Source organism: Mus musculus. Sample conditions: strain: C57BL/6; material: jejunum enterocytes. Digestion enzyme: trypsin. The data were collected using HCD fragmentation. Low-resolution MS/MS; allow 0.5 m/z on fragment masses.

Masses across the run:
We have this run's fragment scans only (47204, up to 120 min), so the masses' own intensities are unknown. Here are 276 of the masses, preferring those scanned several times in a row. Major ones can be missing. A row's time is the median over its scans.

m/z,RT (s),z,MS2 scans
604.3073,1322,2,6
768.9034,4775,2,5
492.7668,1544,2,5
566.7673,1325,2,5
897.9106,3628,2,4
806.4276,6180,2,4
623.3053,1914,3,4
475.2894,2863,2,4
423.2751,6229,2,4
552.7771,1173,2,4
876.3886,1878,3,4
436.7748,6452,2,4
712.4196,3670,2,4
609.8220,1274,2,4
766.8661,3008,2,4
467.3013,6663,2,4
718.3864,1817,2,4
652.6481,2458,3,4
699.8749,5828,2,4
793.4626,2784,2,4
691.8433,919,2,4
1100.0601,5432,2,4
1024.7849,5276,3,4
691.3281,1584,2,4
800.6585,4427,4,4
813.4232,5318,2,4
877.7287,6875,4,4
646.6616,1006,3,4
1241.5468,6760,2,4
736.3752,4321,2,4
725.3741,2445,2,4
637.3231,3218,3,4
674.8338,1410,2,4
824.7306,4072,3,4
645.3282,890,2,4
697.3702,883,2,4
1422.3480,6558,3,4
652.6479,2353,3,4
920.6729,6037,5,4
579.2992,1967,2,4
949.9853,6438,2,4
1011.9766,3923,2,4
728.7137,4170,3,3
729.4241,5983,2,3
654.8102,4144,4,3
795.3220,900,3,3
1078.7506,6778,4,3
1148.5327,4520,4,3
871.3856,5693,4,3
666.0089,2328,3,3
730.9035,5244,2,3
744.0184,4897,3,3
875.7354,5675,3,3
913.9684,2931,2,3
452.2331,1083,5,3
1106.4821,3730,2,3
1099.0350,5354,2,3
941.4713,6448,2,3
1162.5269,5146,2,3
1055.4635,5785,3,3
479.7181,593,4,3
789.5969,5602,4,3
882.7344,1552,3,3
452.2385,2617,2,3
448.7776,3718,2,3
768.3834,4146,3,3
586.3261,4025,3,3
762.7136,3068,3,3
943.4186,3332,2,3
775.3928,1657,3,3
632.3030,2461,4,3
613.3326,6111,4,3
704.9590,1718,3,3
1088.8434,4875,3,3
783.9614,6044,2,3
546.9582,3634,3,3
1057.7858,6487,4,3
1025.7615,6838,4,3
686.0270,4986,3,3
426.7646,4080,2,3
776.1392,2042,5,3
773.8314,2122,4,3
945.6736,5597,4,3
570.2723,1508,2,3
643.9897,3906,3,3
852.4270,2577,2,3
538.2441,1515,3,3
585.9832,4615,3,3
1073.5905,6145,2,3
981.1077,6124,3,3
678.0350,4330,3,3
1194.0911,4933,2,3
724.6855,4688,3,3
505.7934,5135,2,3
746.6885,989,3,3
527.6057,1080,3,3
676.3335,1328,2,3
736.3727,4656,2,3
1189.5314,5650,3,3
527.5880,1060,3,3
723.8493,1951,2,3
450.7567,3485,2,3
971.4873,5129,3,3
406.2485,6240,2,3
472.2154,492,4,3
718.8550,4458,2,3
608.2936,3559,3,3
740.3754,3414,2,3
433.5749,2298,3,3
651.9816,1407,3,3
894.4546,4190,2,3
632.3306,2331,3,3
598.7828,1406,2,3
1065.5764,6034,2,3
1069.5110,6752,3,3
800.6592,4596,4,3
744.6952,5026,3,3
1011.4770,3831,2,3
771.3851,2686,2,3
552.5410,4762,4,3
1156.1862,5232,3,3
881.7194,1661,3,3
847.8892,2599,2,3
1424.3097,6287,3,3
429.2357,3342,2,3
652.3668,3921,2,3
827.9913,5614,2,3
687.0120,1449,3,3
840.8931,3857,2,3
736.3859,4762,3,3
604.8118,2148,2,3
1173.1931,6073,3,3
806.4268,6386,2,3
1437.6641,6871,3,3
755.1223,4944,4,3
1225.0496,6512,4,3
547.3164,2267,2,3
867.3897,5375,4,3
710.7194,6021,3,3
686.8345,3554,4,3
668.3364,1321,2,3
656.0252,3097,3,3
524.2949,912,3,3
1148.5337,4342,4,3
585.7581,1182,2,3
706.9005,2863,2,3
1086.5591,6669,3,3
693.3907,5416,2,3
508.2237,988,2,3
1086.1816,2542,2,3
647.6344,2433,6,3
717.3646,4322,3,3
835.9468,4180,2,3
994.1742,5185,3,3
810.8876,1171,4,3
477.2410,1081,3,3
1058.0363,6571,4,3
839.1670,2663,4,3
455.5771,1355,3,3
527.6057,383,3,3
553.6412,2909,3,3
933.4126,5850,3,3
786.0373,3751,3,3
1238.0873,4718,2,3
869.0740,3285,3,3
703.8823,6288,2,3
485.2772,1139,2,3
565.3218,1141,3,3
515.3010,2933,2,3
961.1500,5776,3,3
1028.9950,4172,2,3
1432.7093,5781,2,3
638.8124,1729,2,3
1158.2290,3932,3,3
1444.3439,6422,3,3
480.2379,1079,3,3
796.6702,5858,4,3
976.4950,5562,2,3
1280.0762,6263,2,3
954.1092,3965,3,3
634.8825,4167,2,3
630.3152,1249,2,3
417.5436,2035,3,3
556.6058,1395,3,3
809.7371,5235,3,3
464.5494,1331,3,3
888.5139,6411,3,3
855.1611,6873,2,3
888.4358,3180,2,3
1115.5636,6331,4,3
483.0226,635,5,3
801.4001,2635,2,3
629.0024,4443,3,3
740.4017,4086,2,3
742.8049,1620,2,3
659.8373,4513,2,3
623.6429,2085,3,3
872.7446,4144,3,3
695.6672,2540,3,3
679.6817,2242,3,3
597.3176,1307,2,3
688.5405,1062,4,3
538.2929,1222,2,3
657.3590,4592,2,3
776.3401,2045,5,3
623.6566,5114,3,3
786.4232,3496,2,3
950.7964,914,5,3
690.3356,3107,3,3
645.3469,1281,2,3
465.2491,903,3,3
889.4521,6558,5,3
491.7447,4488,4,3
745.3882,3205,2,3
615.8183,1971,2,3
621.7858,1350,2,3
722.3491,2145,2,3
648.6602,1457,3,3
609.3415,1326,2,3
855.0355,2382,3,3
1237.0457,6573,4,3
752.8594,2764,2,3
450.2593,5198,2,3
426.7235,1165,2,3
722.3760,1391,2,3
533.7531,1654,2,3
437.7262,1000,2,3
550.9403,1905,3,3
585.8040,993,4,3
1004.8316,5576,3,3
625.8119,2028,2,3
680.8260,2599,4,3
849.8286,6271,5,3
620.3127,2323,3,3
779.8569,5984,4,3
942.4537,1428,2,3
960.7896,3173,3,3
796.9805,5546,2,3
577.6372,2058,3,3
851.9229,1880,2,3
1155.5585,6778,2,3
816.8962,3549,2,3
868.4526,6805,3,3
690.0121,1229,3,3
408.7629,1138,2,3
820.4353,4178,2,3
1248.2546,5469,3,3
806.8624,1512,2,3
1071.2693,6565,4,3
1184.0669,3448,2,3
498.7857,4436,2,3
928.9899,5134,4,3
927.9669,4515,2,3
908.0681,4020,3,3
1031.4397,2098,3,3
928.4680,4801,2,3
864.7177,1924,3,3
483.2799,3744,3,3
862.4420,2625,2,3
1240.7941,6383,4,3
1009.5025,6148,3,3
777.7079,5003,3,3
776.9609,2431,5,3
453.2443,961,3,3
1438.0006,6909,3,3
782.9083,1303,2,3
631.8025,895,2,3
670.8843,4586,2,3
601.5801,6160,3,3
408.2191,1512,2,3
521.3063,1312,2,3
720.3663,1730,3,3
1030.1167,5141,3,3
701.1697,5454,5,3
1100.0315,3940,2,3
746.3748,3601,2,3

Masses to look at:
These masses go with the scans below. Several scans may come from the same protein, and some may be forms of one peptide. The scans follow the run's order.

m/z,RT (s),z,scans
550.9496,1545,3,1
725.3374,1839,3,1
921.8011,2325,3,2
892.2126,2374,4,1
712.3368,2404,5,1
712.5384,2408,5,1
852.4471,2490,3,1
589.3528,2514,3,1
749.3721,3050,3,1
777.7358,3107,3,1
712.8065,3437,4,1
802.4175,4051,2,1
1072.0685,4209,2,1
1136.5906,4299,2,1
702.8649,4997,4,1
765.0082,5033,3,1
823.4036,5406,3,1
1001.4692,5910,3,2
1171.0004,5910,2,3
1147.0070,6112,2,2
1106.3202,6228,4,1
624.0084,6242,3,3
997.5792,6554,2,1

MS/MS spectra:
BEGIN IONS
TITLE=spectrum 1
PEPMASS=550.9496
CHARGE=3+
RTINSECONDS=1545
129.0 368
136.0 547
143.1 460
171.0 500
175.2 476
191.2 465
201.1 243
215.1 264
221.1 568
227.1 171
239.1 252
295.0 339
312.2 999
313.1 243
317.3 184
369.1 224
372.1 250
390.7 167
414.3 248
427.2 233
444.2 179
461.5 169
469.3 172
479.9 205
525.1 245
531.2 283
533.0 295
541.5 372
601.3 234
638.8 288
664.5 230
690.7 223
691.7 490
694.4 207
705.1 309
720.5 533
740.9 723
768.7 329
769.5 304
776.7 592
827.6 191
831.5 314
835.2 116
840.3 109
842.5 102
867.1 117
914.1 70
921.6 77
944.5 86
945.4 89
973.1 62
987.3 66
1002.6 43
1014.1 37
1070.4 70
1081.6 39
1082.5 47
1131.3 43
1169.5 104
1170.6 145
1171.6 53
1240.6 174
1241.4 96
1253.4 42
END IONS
Hits:
#1 LSYLLM[+15.9949]CLESAVHR | good
Source protein: Golgi apparatus protein 1 (Glg1, Q61543)
Annotated peaks:
imm Y: 136.0
y1: 175.2
b2: 201.1
y2: 312.2
y9^2: 531.2
b9-H2O^2: 533.0
b9^2: 541.5
b7: 840.3
b9: 1082.5
b10: 1169.5
b11: 1240.6

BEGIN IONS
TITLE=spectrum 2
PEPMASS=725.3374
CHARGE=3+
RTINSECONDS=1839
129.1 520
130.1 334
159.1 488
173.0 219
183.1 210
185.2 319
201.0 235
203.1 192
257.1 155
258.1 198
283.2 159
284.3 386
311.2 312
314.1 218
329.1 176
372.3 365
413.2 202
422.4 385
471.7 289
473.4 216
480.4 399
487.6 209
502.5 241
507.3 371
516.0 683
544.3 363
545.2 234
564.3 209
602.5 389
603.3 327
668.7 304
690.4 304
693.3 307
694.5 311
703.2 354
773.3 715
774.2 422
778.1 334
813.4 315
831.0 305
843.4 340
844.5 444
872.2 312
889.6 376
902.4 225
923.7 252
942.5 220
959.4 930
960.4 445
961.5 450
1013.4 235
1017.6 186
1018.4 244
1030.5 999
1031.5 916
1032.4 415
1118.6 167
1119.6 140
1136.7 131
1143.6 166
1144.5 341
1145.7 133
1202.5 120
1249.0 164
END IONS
Hits:
#1 EAQKYPNAELAWCQEEHK | good
Source protein: 2-oxoglutarate dehydrogenase complex component E1 (Ogdh, Q60597)
Annotated peaks:
y1-H2O: 129.1
imm W: 159.1
a2: 173.0
b2-H2O: 183.1
b2: 201.0
y2: 284.3
b3: 329.1
y3: 413.2
y7^2: 480.4
b9^2 or y8^2: 516.0
y6: 773.3
y6 isotope: 774.2
y13^2: 778.1
b7-H2O: 813.4
b8: 902.4
y15^2: 923.7
y7: 959.4
y7 isotope: 960.4
y8-NH3 or b9-H2O: 1013.4
y8: 1030.5
y9: 1143.6
b10: 1144.5
b10 isotope: 1145.7

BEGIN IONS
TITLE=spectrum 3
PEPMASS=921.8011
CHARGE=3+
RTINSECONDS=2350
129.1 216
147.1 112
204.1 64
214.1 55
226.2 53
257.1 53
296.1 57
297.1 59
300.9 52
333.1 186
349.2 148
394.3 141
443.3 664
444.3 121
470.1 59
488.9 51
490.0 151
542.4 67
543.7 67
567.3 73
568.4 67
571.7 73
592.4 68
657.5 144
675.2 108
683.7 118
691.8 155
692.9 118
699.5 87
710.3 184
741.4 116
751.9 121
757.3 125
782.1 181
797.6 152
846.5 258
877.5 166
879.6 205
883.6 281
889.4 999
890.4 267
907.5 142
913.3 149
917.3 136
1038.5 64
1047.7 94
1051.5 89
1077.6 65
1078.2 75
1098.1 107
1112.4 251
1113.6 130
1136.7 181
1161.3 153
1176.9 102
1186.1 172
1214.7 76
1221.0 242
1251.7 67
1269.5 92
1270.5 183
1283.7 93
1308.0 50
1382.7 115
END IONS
Hits:
#1 KPPAPPSPVQSQS[Phospho]PSTNWSPAVPAKK | good
Source protein: Serine/arginine repetitive matrix protein 1 (Srrm1, Q52KI8)
Annotated peaks:
y1-H2O: 129.1
y1: 147.1
b2: 226.2
y2-H2O: 257.1
b4: 394.3
y4: 443.3
y4 isotope: 444.3
y5: 542.4
b11^2: 543.7
b7-H2O: 657.5
y13^2 or b13^2: 691.8
y7: 710.3
y8: 797.6
precursor-H3PO4^3: 889.4
b22-H3PO4^2: 1112.4
b22^2: 1161.3
b12: 1214.7
y23^2 or y24-H3PO4^2: 1221.0
y24^2 or y25-H3PO4^2: 1269.5
b13-H3PO4: 1283.7
y13: 1382.7

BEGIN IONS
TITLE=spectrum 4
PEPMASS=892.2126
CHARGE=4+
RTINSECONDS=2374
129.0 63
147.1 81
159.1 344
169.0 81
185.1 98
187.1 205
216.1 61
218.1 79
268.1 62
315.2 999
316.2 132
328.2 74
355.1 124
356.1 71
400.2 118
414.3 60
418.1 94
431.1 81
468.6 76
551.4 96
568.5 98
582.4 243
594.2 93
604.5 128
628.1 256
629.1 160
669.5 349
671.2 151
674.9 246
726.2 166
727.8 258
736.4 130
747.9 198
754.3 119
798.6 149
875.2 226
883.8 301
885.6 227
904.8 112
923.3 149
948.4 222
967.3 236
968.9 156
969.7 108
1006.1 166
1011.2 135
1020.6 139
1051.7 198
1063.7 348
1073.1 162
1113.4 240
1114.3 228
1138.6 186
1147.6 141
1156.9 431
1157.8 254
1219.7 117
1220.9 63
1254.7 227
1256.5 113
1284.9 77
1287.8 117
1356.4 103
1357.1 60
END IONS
Hits:
#1 SVSGSPEPAAKKPPAPPSPVQSQSPSTNWSPAVPAK | good
Source protein: Serine/arginine repetitive matrix protein 1 (Srrm1, Q52KI8)
Annotated peaks:
y1: 147.1
imm W: 159.1
b2: 187.1
y2: 218.1
y3: 315.2
b5-H2O: 400.2
y4: 414.3
b5: 418.1
y6: 582.4
y12^2 or b20^3: 628.1
y7: 669.5
b28^3: 904.8
b32^3: 1051.7
b23^2: 1113.4
b24^2: 1156.9
b13-NH3: 1219.7
y12: 1254.7
b28^2: 1356.4

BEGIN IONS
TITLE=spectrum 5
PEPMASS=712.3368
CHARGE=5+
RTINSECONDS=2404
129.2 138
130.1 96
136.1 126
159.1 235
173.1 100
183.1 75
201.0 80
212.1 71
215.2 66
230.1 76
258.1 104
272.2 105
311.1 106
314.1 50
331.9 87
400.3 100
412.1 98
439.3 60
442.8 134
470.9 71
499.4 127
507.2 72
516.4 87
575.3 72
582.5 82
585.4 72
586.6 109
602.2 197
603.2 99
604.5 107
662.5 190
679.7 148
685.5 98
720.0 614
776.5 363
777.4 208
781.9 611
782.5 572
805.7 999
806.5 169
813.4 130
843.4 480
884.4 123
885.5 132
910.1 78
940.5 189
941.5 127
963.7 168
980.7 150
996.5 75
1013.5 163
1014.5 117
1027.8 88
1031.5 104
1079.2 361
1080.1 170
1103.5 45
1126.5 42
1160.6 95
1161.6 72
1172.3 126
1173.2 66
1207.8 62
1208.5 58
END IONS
Hits:
#1 EAQKYPNAELAWCQEEHKNQGYYDYVKPR | good
Source protein: 2-oxoglutarate dehydrogenase complex component E1 (Ogdh, Q60597)
Annotated peaks:
imm Y: 136.1
imm W: 159.1
a2: 173.1
b2-H2O: 183.1
b2: 201.0
y2: 272.2
b3-H2O or b5^2: 311.1
y5^2: 331.9
y3: 400.3
b4-H2O: 439.3
y7^2: 470.9
y4: 499.4
b9^2: 516.4
b5-H2O: 602.2
b5-H2O isotope: 603.2
y5: 662.5
y16^3: 685.5
y17^3: 720.0
y18^3: 781.9
y19^3: 805.7
y20^3: 843.4
b8-H2O: 884.4
y22^3: 910.1
y7: 940.5
y7 isotope: 941.5
y15^2: 963.7
b9-H2O: 1013.5
y16^2: 1027.8
b9: 1031.5
y17^2: 1079.2
y8: 1103.5
y9: 1160.6
y9 isotope: 1161.6
y18^2: 1172.3
y19^2: 1207.8

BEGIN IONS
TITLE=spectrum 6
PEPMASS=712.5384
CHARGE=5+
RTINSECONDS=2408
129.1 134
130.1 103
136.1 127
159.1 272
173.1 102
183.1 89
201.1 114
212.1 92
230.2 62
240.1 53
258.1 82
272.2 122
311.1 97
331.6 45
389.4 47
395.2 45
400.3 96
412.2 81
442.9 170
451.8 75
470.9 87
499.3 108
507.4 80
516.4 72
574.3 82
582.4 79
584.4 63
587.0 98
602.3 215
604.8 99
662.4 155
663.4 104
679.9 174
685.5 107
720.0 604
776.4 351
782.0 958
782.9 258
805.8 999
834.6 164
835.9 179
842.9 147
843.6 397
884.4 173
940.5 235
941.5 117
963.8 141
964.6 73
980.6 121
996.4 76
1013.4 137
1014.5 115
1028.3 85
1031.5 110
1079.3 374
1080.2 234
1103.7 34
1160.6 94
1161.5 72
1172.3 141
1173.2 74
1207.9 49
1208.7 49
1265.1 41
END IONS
Hits:
#1 EAQKYPNAELAWCQEEHKNQGYYDYVKPR selected as M+1 | good
Source protein: 2-oxoglutarate dehydrogenase complex component E1 (Ogdh, Q60597)
Annotated peaks:
imm Y: 136.1
imm W: 159.1
a2: 173.1
b2-H2O: 183.1
b2: 201.1
y2: 272.2
b3-H2O or b5^2: 311.1
y5^2: 331.6
y6^2: 389.4
y3: 400.3
b8^2: 451.8
y7^2: 470.9
y4: 499.3
b9^2: 516.4
b5-H2O: 602.3
y5: 662.4
y16^3: 685.5
y17^3: 720.0
y18^3: 782.0
y19^3: 805.8
y13^2: 834.6
b8-H2O: 884.4
y7: 940.5
y7 isotope: 941.5
y15^2: 963.8
b9-H2O: 1013.4
b9: 1031.5
y17^2: 1079.3
y8: 1103.7
y9: 1160.6
y9 isotope: 1161.5
y18^2: 1172.3
y19^2: 1207.9

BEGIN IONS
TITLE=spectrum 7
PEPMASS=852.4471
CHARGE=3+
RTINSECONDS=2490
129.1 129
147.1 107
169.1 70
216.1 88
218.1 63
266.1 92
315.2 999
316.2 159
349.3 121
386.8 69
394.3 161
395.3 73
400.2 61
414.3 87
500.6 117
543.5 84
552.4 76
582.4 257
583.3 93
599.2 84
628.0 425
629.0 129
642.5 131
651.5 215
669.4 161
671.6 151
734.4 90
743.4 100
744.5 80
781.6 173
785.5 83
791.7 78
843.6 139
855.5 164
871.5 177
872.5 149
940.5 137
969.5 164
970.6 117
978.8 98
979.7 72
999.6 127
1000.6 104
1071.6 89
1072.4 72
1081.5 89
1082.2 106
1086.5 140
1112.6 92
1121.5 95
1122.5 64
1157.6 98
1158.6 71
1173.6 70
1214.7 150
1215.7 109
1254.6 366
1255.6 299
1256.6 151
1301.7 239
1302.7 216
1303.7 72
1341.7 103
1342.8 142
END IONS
Compared with scan 4, the neutral mass is about 1010.50 Da lighter. The peaks in common include scan 4's y1, y2, y3, y4, y6, y7 and y12.
Hits:
#1 KPPAPPSPVQSQSPSTNWSPAVPAK | firm
Source protein: Serine/arginine repetitive matrix protein 1 (Srrm1, Q52KI8)
Annotated peaks:
y1-H2O: 129.1
y1: 147.1
y2: 218.1
y3: 315.2
b8^2: 386.8
b4: 394.3
y4: 414.3
b10^2: 500.6
y6: 582.4
y6 isotope: 583.3
y12^2: 628.0
b13-H2O^2: 642.5
b13^2 or y7-H2O: 651.5
y7: 669.4
y13^2: 671.6
b15-H2O^2: 734.4
b15^2: 743.4
y8: 855.5
b9: 871.5
y9: 969.5
y9 isotope: 970.6
b10: 999.6
b21^2: 1071.6
y21^2: 1081.5
b11: 1086.5
b22^2: 1121.5
y11: 1157.6
y11 isotope: 1158.6
b12: 1214.7
b12 isotope: 1215.7
y12: 1254.6
y12 isotope: 1255.6
b13: 1301.7
b13 isotope: 1302.7
y13: 1341.7

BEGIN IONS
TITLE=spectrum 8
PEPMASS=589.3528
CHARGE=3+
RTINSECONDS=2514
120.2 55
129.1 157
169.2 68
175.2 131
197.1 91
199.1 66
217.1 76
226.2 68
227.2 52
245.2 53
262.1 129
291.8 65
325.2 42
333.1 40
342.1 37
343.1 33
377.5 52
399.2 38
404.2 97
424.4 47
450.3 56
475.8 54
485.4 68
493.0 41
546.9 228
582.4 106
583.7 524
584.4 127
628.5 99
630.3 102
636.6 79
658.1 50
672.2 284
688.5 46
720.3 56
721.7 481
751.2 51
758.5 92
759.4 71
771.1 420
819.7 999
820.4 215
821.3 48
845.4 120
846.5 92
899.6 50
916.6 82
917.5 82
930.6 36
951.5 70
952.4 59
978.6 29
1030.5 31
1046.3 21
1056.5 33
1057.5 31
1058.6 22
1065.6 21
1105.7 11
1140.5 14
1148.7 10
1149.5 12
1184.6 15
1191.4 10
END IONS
Hits:
#1 KPVVSFIAGITAPPGRR | firm
Source protein: Succinate--CoA ligase [ADP/GDP-forming] subunit alpha, mitochondrial (Suclg1, Q9WUM5)
Annotated peaks:
imm F: 120.2
y1: 175.2
b2: 226.2
y5^2: 291.8
b3: 325.2
b4: 424.4
b9^2: 450.3
y4: 485.4
y16^3: 546.9
y5: 582.4
precursor-H2O^3: 583.7
y12^2: 628.5
a6: 630.3
y13^2: 672.2
y14^2: 721.7
y15^2: 771.1
y16^2: 819.7
b9: 899.6
y10-NH3: 978.6

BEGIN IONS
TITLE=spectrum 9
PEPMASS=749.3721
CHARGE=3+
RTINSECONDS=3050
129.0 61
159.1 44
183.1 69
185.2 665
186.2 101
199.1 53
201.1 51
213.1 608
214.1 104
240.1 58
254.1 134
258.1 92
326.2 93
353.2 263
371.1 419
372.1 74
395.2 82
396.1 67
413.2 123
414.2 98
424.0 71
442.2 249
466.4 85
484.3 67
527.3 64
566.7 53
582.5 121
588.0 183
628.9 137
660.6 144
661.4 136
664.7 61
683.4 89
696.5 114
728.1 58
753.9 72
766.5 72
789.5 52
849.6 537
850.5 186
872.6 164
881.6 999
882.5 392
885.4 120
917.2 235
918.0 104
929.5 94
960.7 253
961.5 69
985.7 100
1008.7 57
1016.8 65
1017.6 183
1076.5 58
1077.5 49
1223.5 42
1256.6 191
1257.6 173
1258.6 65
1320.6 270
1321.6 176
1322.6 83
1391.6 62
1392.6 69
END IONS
Hits:
#1 QELIQQWENTIEQM[Oxidation]QRR | good
Source protein: Coiled-coil domain-containing protein 39 (Ccdc39, Q9D5Y1)
Annotated peaks:
imm W: 159.1
b2-H2O: 240.1
b2: 258.1
b3-H2O: 353.2
b3: 371.1
b3 isotope: 372.1
y3-NH3: 442.2
b4-H2O: 466.4
b4: 484.3
y10^2: 660.6
b11-H2O^2: 683.4
y11^2: 753.9
y13^2: 881.6
b14-H2O^2: 885.4
y14-H2O^2: 929.5
y10: 1320.6
y10 isotope: 1321.6

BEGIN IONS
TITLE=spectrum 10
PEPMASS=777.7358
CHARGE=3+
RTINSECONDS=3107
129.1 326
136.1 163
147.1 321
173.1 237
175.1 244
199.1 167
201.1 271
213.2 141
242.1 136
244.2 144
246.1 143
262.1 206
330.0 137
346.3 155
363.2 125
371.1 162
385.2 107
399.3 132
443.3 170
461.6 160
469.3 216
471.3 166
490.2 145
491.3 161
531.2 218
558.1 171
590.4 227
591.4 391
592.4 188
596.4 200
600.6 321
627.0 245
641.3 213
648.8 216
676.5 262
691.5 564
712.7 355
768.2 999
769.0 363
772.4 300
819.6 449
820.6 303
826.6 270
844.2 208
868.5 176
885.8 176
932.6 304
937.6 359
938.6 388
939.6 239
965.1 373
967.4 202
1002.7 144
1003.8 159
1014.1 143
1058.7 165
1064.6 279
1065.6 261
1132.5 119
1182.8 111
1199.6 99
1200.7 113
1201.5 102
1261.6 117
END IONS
Hits:
#1 QSIADRQSALEAELQTVQTSR | firm
Source protein: Utrophin (Utrn, E9Q6R7)
Annotated peaks:
y1: 175.1
b2-NH3: 199.1
y2-H2O: 244.2
y4^2: 246.1
y2: 262.1
y3-NH3 or y6^2: 346.3
y3: 363.2
y4: 491.3
y5: 590.4
b11-H2O^2: 591.4
b11^2: 600.6
b12-H2O^2: 627.0
y6: 691.5
y7: 819.6
y7 isotope: 820.6
b8-H2O: 868.5
y8: 932.6
y19^2: 1058.7
y10: 1132.5
b11: 1199.6
y11: 1261.6

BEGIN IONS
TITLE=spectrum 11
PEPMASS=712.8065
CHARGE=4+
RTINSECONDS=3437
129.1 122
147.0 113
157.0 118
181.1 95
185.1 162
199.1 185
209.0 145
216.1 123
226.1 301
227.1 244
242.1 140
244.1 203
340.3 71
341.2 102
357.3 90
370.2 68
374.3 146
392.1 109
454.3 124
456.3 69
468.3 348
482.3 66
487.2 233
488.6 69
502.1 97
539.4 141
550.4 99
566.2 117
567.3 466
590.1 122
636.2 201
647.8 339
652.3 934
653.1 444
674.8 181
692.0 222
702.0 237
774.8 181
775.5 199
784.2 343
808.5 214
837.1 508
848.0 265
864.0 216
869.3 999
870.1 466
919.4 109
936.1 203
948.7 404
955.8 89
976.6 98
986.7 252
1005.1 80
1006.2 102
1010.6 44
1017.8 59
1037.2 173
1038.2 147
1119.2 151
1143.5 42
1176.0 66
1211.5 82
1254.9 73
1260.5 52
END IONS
Hits:
#1 ENPSANYTTMMKEEMDHSVSPFM[Oxidation]R | firm
Source protein: Sulfotransferase 1 family member D1 (Sult1d1, Q3UZZ6)
Annotated peaks:
y1-H2O: 157.0
a2: 216.1
b2-H2O: 226.1
b2: 244.1
b3: 341.2
b5-NH3: 482.3
y4: 566.2
y17^3: 692.0
y19^3: 784.2
y21^3: 837.1
y22^3: 869.3
y15^2: 936.1
y8: 976.6
y16^2: 986.7
y17^2: 1037.2
y20^2: 1211.5

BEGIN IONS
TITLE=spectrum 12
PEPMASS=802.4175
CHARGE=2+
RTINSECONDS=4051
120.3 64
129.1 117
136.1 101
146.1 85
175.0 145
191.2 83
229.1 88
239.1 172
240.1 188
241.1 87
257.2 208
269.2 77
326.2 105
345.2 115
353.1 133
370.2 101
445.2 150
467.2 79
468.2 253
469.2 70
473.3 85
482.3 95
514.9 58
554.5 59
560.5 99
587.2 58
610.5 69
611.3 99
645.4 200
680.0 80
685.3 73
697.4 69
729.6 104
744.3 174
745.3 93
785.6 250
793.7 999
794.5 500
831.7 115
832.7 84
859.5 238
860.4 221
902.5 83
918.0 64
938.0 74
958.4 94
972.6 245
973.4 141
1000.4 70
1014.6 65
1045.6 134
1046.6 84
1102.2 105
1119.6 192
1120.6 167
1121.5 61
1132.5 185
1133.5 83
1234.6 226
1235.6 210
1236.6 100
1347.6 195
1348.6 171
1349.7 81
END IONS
Hits:
#1 QQIDFLDVYHGLR | firm
Source protein: LETM1 domain-containing protein 1 (Letmd1, Q924L1)
Annotated peaks:
imm F: 120.3
imm Y: 136.1
a2: 229.1
b2-H2O: 239.1
b2-NH3: 240.1
b2: 257.2
y3: 345.2
b3: 370.2
b4-H2O: 467.2
b4-NH3: 468.2
b4-NH3 isotope: 469.2
y4: 482.3
y9^2: 560.5
y5: 645.4
y12-H2O^2: 729.6
y6: 744.3
precursor-H2O^2: 793.7
y7: 859.5
b7: 860.4
y8: 972.6
y8 isotope: 973.4
y9: 1119.6
y9 isotope: 1120.6
y10: 1234.6
y10 isotope: 1235.6
y11: 1347.6
y11 isotope: 1348.6

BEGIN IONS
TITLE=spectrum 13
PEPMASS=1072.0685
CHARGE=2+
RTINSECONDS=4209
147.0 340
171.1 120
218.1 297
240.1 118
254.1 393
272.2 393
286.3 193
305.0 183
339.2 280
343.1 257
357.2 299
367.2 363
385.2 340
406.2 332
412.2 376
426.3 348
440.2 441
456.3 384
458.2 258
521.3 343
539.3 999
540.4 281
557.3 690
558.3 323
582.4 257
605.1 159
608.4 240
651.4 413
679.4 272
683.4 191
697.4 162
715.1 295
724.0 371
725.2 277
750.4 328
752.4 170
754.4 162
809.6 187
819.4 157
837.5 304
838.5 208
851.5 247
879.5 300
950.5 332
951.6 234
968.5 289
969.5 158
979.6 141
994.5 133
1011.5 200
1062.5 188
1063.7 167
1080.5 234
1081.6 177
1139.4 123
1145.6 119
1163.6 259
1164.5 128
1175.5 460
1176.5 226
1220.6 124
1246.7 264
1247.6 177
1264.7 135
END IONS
Hits:
#1 AVTIATPATAAPAAVSAATTTSAQ | firm
Source protein: Serine/arginine repetitive matrix protein 1 (Srrm1, Q52KI8)
Annotated peaks:
y1: 147.0
b2: 171.1
y2: 218.1
b3-H2O: 254.1
b3: 272.2
y3: 305.0
a4: 357.2
b4-H2O: 367.2
b4: 385.2
y4: 406.2
b5: 456.3
b6-H2O: 539.3
b6-H2O isotope: 540.4
b6: 557.3
b6 isotope: 558.3
y6: 608.4
y7: 679.4
a8: 697.4
y8: 750.4
y9-H2O: 819.4
y9: 837.5
y9 isotope: 838.5
b10-H2O: 879.5
b11-H2O: 950.5
b11-H2O isotope: 951.6
b11: 968.5
b11 isotope: 969.5
y13: 1175.5
y13 isotope: 1176.5
y14: 1246.7
y14 isotope: 1247.6

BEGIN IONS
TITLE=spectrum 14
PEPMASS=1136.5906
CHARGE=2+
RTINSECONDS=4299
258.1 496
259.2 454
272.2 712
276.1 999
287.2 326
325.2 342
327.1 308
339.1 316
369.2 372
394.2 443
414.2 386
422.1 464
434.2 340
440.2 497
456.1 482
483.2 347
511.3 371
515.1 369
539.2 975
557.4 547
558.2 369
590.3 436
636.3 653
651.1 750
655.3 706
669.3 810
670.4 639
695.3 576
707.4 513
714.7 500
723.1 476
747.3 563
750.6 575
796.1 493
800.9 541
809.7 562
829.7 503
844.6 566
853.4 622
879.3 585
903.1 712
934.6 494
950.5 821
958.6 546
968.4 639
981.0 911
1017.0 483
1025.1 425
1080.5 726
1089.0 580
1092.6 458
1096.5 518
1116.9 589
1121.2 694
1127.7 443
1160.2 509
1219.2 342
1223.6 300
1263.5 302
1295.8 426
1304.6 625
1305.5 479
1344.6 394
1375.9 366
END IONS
Relative to scan 13, this peptide measures about 129.04 Da heavier. Shared peaks include that scan's b3, b6 and b11. Shifted by that mass: scan 13's y1 to 276.1 (y2 here), y3 to 434.2 (y4 here), y8 to 879.3 (y9 here), y13 to 1304.6 (y14 here).
Hits:
#1 AVTIATPATAAPAAVSAATTTSAQE | good
Source protein: Serine/arginine repetitive matrix protein 1 (Srrm1, Q52KI8)
Annotated peaks:
b3: 272.2
y2: 276.1
y4: 434.2
b6: 557.4
y6: 636.3
b8-H2O: 707.4
y9: 879.3
b11: 968.4
precursor-H2O^2: 1127.7
y14: 1304.6
y14 isotope: 1305.5

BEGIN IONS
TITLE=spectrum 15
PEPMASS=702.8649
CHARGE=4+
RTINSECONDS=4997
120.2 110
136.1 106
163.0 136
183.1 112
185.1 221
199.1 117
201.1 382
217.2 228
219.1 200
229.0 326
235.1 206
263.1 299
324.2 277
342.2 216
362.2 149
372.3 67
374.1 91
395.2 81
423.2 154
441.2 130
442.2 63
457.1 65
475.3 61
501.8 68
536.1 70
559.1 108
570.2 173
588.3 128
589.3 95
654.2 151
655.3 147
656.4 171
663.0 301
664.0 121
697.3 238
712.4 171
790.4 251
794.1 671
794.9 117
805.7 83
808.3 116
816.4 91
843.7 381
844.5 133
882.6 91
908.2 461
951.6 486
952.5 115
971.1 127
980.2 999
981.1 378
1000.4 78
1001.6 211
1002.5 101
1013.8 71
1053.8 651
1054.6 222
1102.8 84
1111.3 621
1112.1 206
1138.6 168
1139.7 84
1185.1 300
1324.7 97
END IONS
Hits:
#1 EVLVFDFGSEVYVWHGKEVTLAQR | firm
Source protein: Supervillin (Svil, Q8K4L3)
Annotated peaks:
imm F: 120.2
imm Y: 136.1
a2: 201.1
b2: 229.0
b3-H2O: 324.2
b3: 342.2
y3: 374.1
b4-H2O: 423.2
b4: 441.2
y12^3: 475.3
y9^2: 501.8
y5 or b5: 588.3
y11^2: 663.0
y12^2: 712.4
y20^3: 790.4
y13^2: 794.1
y7: 816.4
y14^2: 843.7
y15^2: 908.2
y16^2: 951.6
y17-H2O^2: 971.1
y17^2: 980.2
y9: 1001.6
y9 isotope: 1002.5
y18^2: 1053.8
y19^2 or b19^2: 1111.3
y10: 1138.6
y10 isotope: 1139.7
y20^2: 1185.1
y11: 1324.7

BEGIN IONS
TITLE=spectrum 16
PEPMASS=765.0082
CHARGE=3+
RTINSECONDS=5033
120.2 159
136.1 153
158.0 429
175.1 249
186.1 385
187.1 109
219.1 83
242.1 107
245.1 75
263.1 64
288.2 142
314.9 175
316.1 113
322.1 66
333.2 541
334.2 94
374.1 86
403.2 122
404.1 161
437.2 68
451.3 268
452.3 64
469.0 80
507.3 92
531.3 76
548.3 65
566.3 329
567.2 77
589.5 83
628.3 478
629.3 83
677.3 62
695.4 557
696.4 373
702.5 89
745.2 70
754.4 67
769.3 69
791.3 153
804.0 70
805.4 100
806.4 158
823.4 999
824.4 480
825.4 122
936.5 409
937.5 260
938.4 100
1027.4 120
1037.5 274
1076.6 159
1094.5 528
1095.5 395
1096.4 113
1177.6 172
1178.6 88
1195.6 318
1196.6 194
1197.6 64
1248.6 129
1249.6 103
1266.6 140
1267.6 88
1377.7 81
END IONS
Hits:
#1 NAFACFDEEATGTIQEDYLR | good
Source protein: Myosin regulatory light chain 12B (Myl12b, Q3THE2)
Annotated peaks:
imm F: 120.2
imm Y: 136.1
a2: 158.0
y1: 175.1
b2: 186.1
y2: 288.2
b3-NH3: 316.1
b3: 333.2
b4: 404.1
y3: 451.3
y3 isotope: 452.3
y7^2: 469.0
b5: 507.3
y4-H2O: 548.3
y4: 566.3
y4 isotope: 567.2
y10-H2O^2: 589.5
y5-H2O: 677.3
y5: 695.4
b7: 769.3
y6-H2O: 805.4
y6-NH3: 806.4
y6: 823.4
y6 isotope: 824.4
y7: 936.5
y7 isotope: 937.5
b9: 1027.4
y8: 1037.5
y9-H2O: 1076.6
y9: 1094.5
y9 isotope: 1095.5
y10-H2O: 1177.6
y10-H2O isotope: 1178.6
y10: 1195.6
y10 isotope: 1196.6
y11-H2O: 1248.6
y11-H2O isotope: 1249.6
y11: 1266.6
y11 isotope: 1267.6
y12-H2O: 1377.7

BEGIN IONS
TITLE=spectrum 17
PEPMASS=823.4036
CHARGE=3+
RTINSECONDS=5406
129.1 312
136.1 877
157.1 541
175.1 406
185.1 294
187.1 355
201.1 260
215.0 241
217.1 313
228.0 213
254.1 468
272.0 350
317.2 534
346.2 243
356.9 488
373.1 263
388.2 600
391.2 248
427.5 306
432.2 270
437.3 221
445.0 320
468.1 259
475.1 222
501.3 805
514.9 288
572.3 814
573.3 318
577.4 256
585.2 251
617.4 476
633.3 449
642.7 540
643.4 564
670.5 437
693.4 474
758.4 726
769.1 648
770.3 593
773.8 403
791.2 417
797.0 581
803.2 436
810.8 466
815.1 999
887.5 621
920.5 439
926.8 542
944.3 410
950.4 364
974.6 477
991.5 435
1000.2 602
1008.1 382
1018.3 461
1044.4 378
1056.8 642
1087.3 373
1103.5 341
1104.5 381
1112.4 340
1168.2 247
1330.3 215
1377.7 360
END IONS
Hits:
#1 LSAITMALQYGSESEEDAALAAAR | firm
Source protein: Protein polybromo-1 (Pbrm1, Q8BSQ9)
Annotated peaks:
imm Y: 136.1
y1-H2O: 157.1
y1: 175.1
b2: 201.1
y3: 317.2
y4: 388.2
y5: 501.3
y6: 572.3
y6 isotope: 573.3
b6: 617.4
y7: 643.4
y8: 758.4
y9: 887.5
y18^2: 926.8
y11: 1103.5
b22^2: 1112.4

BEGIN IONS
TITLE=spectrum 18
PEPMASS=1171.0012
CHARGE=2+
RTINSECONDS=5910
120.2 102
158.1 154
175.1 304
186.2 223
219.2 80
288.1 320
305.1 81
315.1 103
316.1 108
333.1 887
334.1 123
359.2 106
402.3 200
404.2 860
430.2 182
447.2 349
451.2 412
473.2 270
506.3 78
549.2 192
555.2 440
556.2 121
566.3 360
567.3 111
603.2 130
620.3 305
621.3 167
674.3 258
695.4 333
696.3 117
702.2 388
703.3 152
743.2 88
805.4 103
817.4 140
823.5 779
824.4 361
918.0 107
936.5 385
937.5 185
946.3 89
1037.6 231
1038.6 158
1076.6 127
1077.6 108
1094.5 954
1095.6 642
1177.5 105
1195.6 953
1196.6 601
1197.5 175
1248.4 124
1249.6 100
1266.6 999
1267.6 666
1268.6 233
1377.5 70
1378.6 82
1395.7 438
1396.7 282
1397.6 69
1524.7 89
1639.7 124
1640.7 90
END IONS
Hits:
#1 NAFAC[+47.9847]FDEEATGTIQEDYLR | tentative
Source protein: Myosin regulatory light chain 12B (Myl12b, Q3THE2), if the peptide is right
Annotated peaks:
imm F: 120.2
a2 or y1-NH3: 158.1
y1: 175.1
b2: 186.2
y2: 288.1
a3: 305.1
b3-H2O: 315.1
b3-NH3: 316.1
b3: 333.1
b4: 404.2
y3: 451.2
y4-NH3: 549.2
b5: 555.2
b5 isotope: 556.2
y4: 566.3
y4 isotope: 567.3
y5: 695.4
y5 isotope: 696.3
b6: 702.2
b6 isotope: 703.3
y6-H2O: 805.4
b7: 817.4
y6: 823.5
y6 isotope: 824.4
y7: 936.5
y7 isotope: 937.5
b8: 946.3
y8: 1037.6
y8 isotope: 1038.6
y9-H2O: 1076.6
y9-H2O isotope: 1077.6
y9: 1094.5
y9 isotope: 1095.6
y10-H2O: 1177.5
y10: 1195.6
y10 isotope: 1196.6
y11: 1266.6
y11 isotope: 1267.6
y12-NH3: 1378.6
y12: 1395.7
y12 isotope: 1396.7
y13: 1524.7
y14: 1639.7
y14 isotope: 1640.7

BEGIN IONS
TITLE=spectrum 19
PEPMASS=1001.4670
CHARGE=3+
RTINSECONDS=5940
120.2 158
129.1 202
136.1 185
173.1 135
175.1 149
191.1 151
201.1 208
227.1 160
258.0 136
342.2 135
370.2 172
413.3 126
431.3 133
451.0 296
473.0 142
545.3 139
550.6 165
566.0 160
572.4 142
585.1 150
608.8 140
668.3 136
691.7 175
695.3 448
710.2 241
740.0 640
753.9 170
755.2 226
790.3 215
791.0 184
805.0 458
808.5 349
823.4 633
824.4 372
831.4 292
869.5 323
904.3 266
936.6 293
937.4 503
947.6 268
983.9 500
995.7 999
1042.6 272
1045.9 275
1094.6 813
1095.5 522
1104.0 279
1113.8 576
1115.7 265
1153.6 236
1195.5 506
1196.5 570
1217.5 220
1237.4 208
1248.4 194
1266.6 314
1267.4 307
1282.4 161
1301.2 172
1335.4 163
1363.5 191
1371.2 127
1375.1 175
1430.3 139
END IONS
Against scan 16, this peptide measures about 709.38 Da heavier. Recurring here: that scan's y1, y3, y5, y6, y7, y9, y10 and y11. Shifted by that mass: that scan's b3 to 1042.6 (b9 here), b4 to 1113.8 (b10 here).
Hits:
#1 PEDVIRNAFACFDEEATGTIQEDYLR | good
Source protein: Myosin regulatory light chain 12B (Myl12b, Q3THE2)
Annotated peaks:
imm F: 120.2
imm Y: 136.1
y1: 175.1
b2: 227.1
b3: 342.2
y3: 451.0
b11^2: 608.8
y5: 695.3
b6: 710.2
b13^2: 740.0
y13-H2O^2: 753.9
y6: 823.4
b16^2: 904.3
y7: 936.6
b18^2: 983.9
precursor-H2O^3: 995.7
b9: 1042.6
y9: 1094.6
y9 isotope: 1095.5
b10: 1113.8
y10: 1195.5
y11: 1266.6
y11 isotope: 1267.4
b12: 1363.5

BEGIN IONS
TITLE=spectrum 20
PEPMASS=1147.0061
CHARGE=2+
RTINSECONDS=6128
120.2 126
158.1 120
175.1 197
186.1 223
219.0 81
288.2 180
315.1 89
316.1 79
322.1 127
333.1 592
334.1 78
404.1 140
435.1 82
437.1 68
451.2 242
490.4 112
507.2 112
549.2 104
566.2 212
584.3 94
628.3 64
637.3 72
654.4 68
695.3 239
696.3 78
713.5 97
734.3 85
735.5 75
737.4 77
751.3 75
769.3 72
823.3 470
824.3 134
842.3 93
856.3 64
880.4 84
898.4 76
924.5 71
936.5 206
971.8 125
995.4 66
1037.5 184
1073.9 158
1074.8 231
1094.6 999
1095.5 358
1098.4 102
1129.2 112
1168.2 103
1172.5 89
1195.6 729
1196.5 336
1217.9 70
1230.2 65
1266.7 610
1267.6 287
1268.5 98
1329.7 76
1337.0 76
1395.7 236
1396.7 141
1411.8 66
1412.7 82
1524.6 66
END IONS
The same neutral mass as scan 16, in a different charge state, but 18 min later. The peaks in common include that scan's y4, y5, y6, y7, y8, y9, y10 and y11.
Hits:
#1 NAFACFDEEATGTIQEDYLR | good
Source protein: Myosin regulatory light chain 12B (Myl12b, Q3THE2)
Annotated peaks:
imm F: 120.2
a2 or y1-NH3: 158.1
y1: 175.1
b2: 186.1
y2: 288.2
b3-H2O: 315.1
b3: 333.1
b4: 404.1
y3: 451.2
b5: 507.2
y4-NH3: 549.2
y4: 566.2
b6-NH3: 637.3
b6: 654.4
y5: 695.3
y5 isotope: 696.3
b7-H2O: 751.3
b7: 769.3
y6: 823.3
y6 isotope: 824.3
b8-H2O: 880.4
b8: 898.4
y7: 936.5
y8: 1037.5
y9: 1094.6
y9 isotope: 1095.5
b10: 1098.4
y10: 1195.6
y10 isotope: 1196.5
y11: 1266.7
y11 isotope: 1267.6
y12: 1395.7
y12 isotope: 1396.7
y13: 1524.6

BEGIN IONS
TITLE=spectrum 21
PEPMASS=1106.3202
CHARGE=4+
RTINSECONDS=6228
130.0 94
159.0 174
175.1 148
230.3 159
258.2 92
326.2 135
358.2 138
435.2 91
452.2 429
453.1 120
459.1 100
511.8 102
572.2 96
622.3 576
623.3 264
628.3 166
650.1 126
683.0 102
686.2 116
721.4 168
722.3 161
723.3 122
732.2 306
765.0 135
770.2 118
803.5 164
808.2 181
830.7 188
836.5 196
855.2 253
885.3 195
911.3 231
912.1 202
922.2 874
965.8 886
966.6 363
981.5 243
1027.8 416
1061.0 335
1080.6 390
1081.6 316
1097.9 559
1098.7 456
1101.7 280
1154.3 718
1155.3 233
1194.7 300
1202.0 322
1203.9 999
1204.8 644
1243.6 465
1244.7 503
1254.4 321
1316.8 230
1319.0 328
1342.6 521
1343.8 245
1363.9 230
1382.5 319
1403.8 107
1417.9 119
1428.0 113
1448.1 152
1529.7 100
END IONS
Hits:
#1 KTQLEHILLRPDTYIGSVELVTQQMWVYDEDVGINYR | firm
Source protein: DNA topoisomerase 2-alpha (Top2a, Q01320)
Annotated peaks:
imm W: 159.0
y1: 175.1
b2: 230.3
b3: 358.2
y3-NH3: 435.2
y3: 452.2
y3 isotope: 453.1
y5: 622.3
y5 isotope: 623.3
y6: 721.4
b19^3: 732.2
y12^2: 765.0
y7: 836.5
b14^2: 855.2
b24^3: 922.2
b25^3: 965.8
b26^3: 1027.8
y9: 1080.6
y9 isotope: 1081.6
b19^2: 1097.9
b20^2: 1154.3
b21-H2O^2: 1194.7
b21^2: 1203.9
y10: 1243.6
b22^2: 1254.4
y11: 1342.6
y11 isotope: 1343.8
b24^2: 1382.5
b25^2: 1448.1

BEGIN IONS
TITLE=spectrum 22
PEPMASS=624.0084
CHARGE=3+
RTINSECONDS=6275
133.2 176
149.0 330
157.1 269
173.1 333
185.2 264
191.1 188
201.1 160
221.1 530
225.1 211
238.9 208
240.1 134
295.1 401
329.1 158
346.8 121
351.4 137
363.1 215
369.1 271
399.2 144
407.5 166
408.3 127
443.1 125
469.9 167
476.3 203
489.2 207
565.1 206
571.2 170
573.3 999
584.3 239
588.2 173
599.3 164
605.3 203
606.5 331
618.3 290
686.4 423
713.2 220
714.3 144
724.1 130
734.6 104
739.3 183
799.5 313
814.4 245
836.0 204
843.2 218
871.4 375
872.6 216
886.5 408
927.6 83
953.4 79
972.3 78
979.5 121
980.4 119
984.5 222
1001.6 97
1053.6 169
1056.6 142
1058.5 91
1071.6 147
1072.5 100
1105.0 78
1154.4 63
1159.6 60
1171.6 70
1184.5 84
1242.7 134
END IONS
Hits: not identified

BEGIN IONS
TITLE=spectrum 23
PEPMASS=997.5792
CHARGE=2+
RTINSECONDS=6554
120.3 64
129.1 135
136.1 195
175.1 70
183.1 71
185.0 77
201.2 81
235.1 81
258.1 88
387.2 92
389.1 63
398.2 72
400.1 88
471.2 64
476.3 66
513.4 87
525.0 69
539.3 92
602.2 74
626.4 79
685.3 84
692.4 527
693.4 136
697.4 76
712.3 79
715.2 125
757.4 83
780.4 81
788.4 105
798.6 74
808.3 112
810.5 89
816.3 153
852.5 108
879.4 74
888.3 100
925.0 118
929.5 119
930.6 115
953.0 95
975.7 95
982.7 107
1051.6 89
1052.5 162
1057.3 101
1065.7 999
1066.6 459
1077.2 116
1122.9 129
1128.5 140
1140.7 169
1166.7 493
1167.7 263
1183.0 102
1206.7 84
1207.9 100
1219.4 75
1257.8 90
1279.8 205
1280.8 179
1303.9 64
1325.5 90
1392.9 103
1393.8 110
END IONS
Hits:
#1 ALSQAMLLTPYLPPPLLR | firm
Source protein: LETM1 domain-containing protein 1 (Letmd1, Q924L1)
Annotated peaks:
imm Y: 136.1
y1: 175.1
b2: 185.0
b4: 400.1
b5: 471.2
b6: 602.2
y6: 692.4
y6 isotope: 693.4
b7-H2O: 697.4
b8-H2O: 810.5
b9: 929.5
y9: 1065.7
y9 isotope: 1066.6
y10: 1166.7
y10 isotope: 1167.7
y11: 1279.8
y11 isotope: 1280.8
y12: 1392.9
y12 isotope: 1393.8

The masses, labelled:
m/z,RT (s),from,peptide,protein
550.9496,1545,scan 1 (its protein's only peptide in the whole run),LSYLLM[+15.9949]CLESAVHR,Glg1 (rests on one peptide)
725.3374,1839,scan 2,EAQKYPNAELAWCQEEHK,Ogdh
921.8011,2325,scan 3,KPPAPPSPVQSQS[Phospho]PSTNWSPAVPAKK,Srrm1
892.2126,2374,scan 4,SVSGSPEPAAKKPPAPPSPVQSQSPSTNWSPAVPAK,Srrm1
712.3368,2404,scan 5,EAQKYPNAELAWCQEEHKNQGYYDYVKPR,Ogdh
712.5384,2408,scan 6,EAQKYPNAELAWCQEEHKNQGYYDYVKPR selected as M+1,Ogdh
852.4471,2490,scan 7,KPPAPPSPVQSQSPSTNWSPAVPAK,Srrm1
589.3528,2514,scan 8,KPVVSFIAGITAPPGRR,Suclg1
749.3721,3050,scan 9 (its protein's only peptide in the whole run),QELIQQWENTIEQM[Oxidation]QRR,Ccdc39 (rests on one peptide)
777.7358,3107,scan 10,QSIADRQSALEAELQTVQTSR,Utrn
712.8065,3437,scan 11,ENPSANYTTMMKEEMDHSVSPFM[Oxidation]R,Sult1d1
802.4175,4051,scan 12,QQIDFLDVYHGLR,Letmd1
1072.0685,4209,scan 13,AVTIATPATAAPAAVSAATTTSAQ,Srrm1
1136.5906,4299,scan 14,AVTIATPATAAPAAVSAATTTSAQE,Srrm1
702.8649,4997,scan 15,EVLVFDFGSEVYVWHGKEVTLAQR,Svil
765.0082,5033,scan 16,NAFACFDEEATGTIQEDYLR,Myl12b
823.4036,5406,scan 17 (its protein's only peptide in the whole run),LSAITMALQYGSESEEDAALAAAR,Pbrm1 (rests on one peptide)
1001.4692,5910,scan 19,PEDVIRNAFACFDEEATGTIQEDYLR,Myl12b
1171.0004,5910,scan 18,NAFAC[+47.9847]FDEEATGTIQEDYLR (only a guess),"Myl12b, if the peptide is right"
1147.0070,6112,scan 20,NAFACFDEEATGTIQEDYLR,Myl12b
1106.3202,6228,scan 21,KTQLEHILLRPDTYIGSVELVTQQMWVYDEDVGINYR,Top2a
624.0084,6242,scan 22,unassigned,-
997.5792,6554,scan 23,ALSQAMLLTPYLPPPLLR,Letmd1

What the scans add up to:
- Scans 2, 5 and 6: 2 peptides of 2-oxoglutarate dehydrogenase complex component E1 (Ogdh, Q60597). These scans cover residues 944-972 of its 1023 residues.
- Scans 3, 4, 7, 13 and 14: 5 peptides of Serine/arginine repetitive matrix protein 1 (Srrm1, Q52KI8). These scans cover residues 793-829 and 877-901 of its 946 residues.
- Scans 12 and 23: 2 peptides of LETM1 domain-containing protein 1 (Letmd1, Q924L1). These scans cover residues 175-187 and 256-273 of its 360 residues.
- Scans 16, 19 and 20: 2 peptides of Myosin regulatory light chain 12B (Myl12b, Q3THE2). These scans cover residues 99-124 of its 172 residues. Scan 18 may belong here too.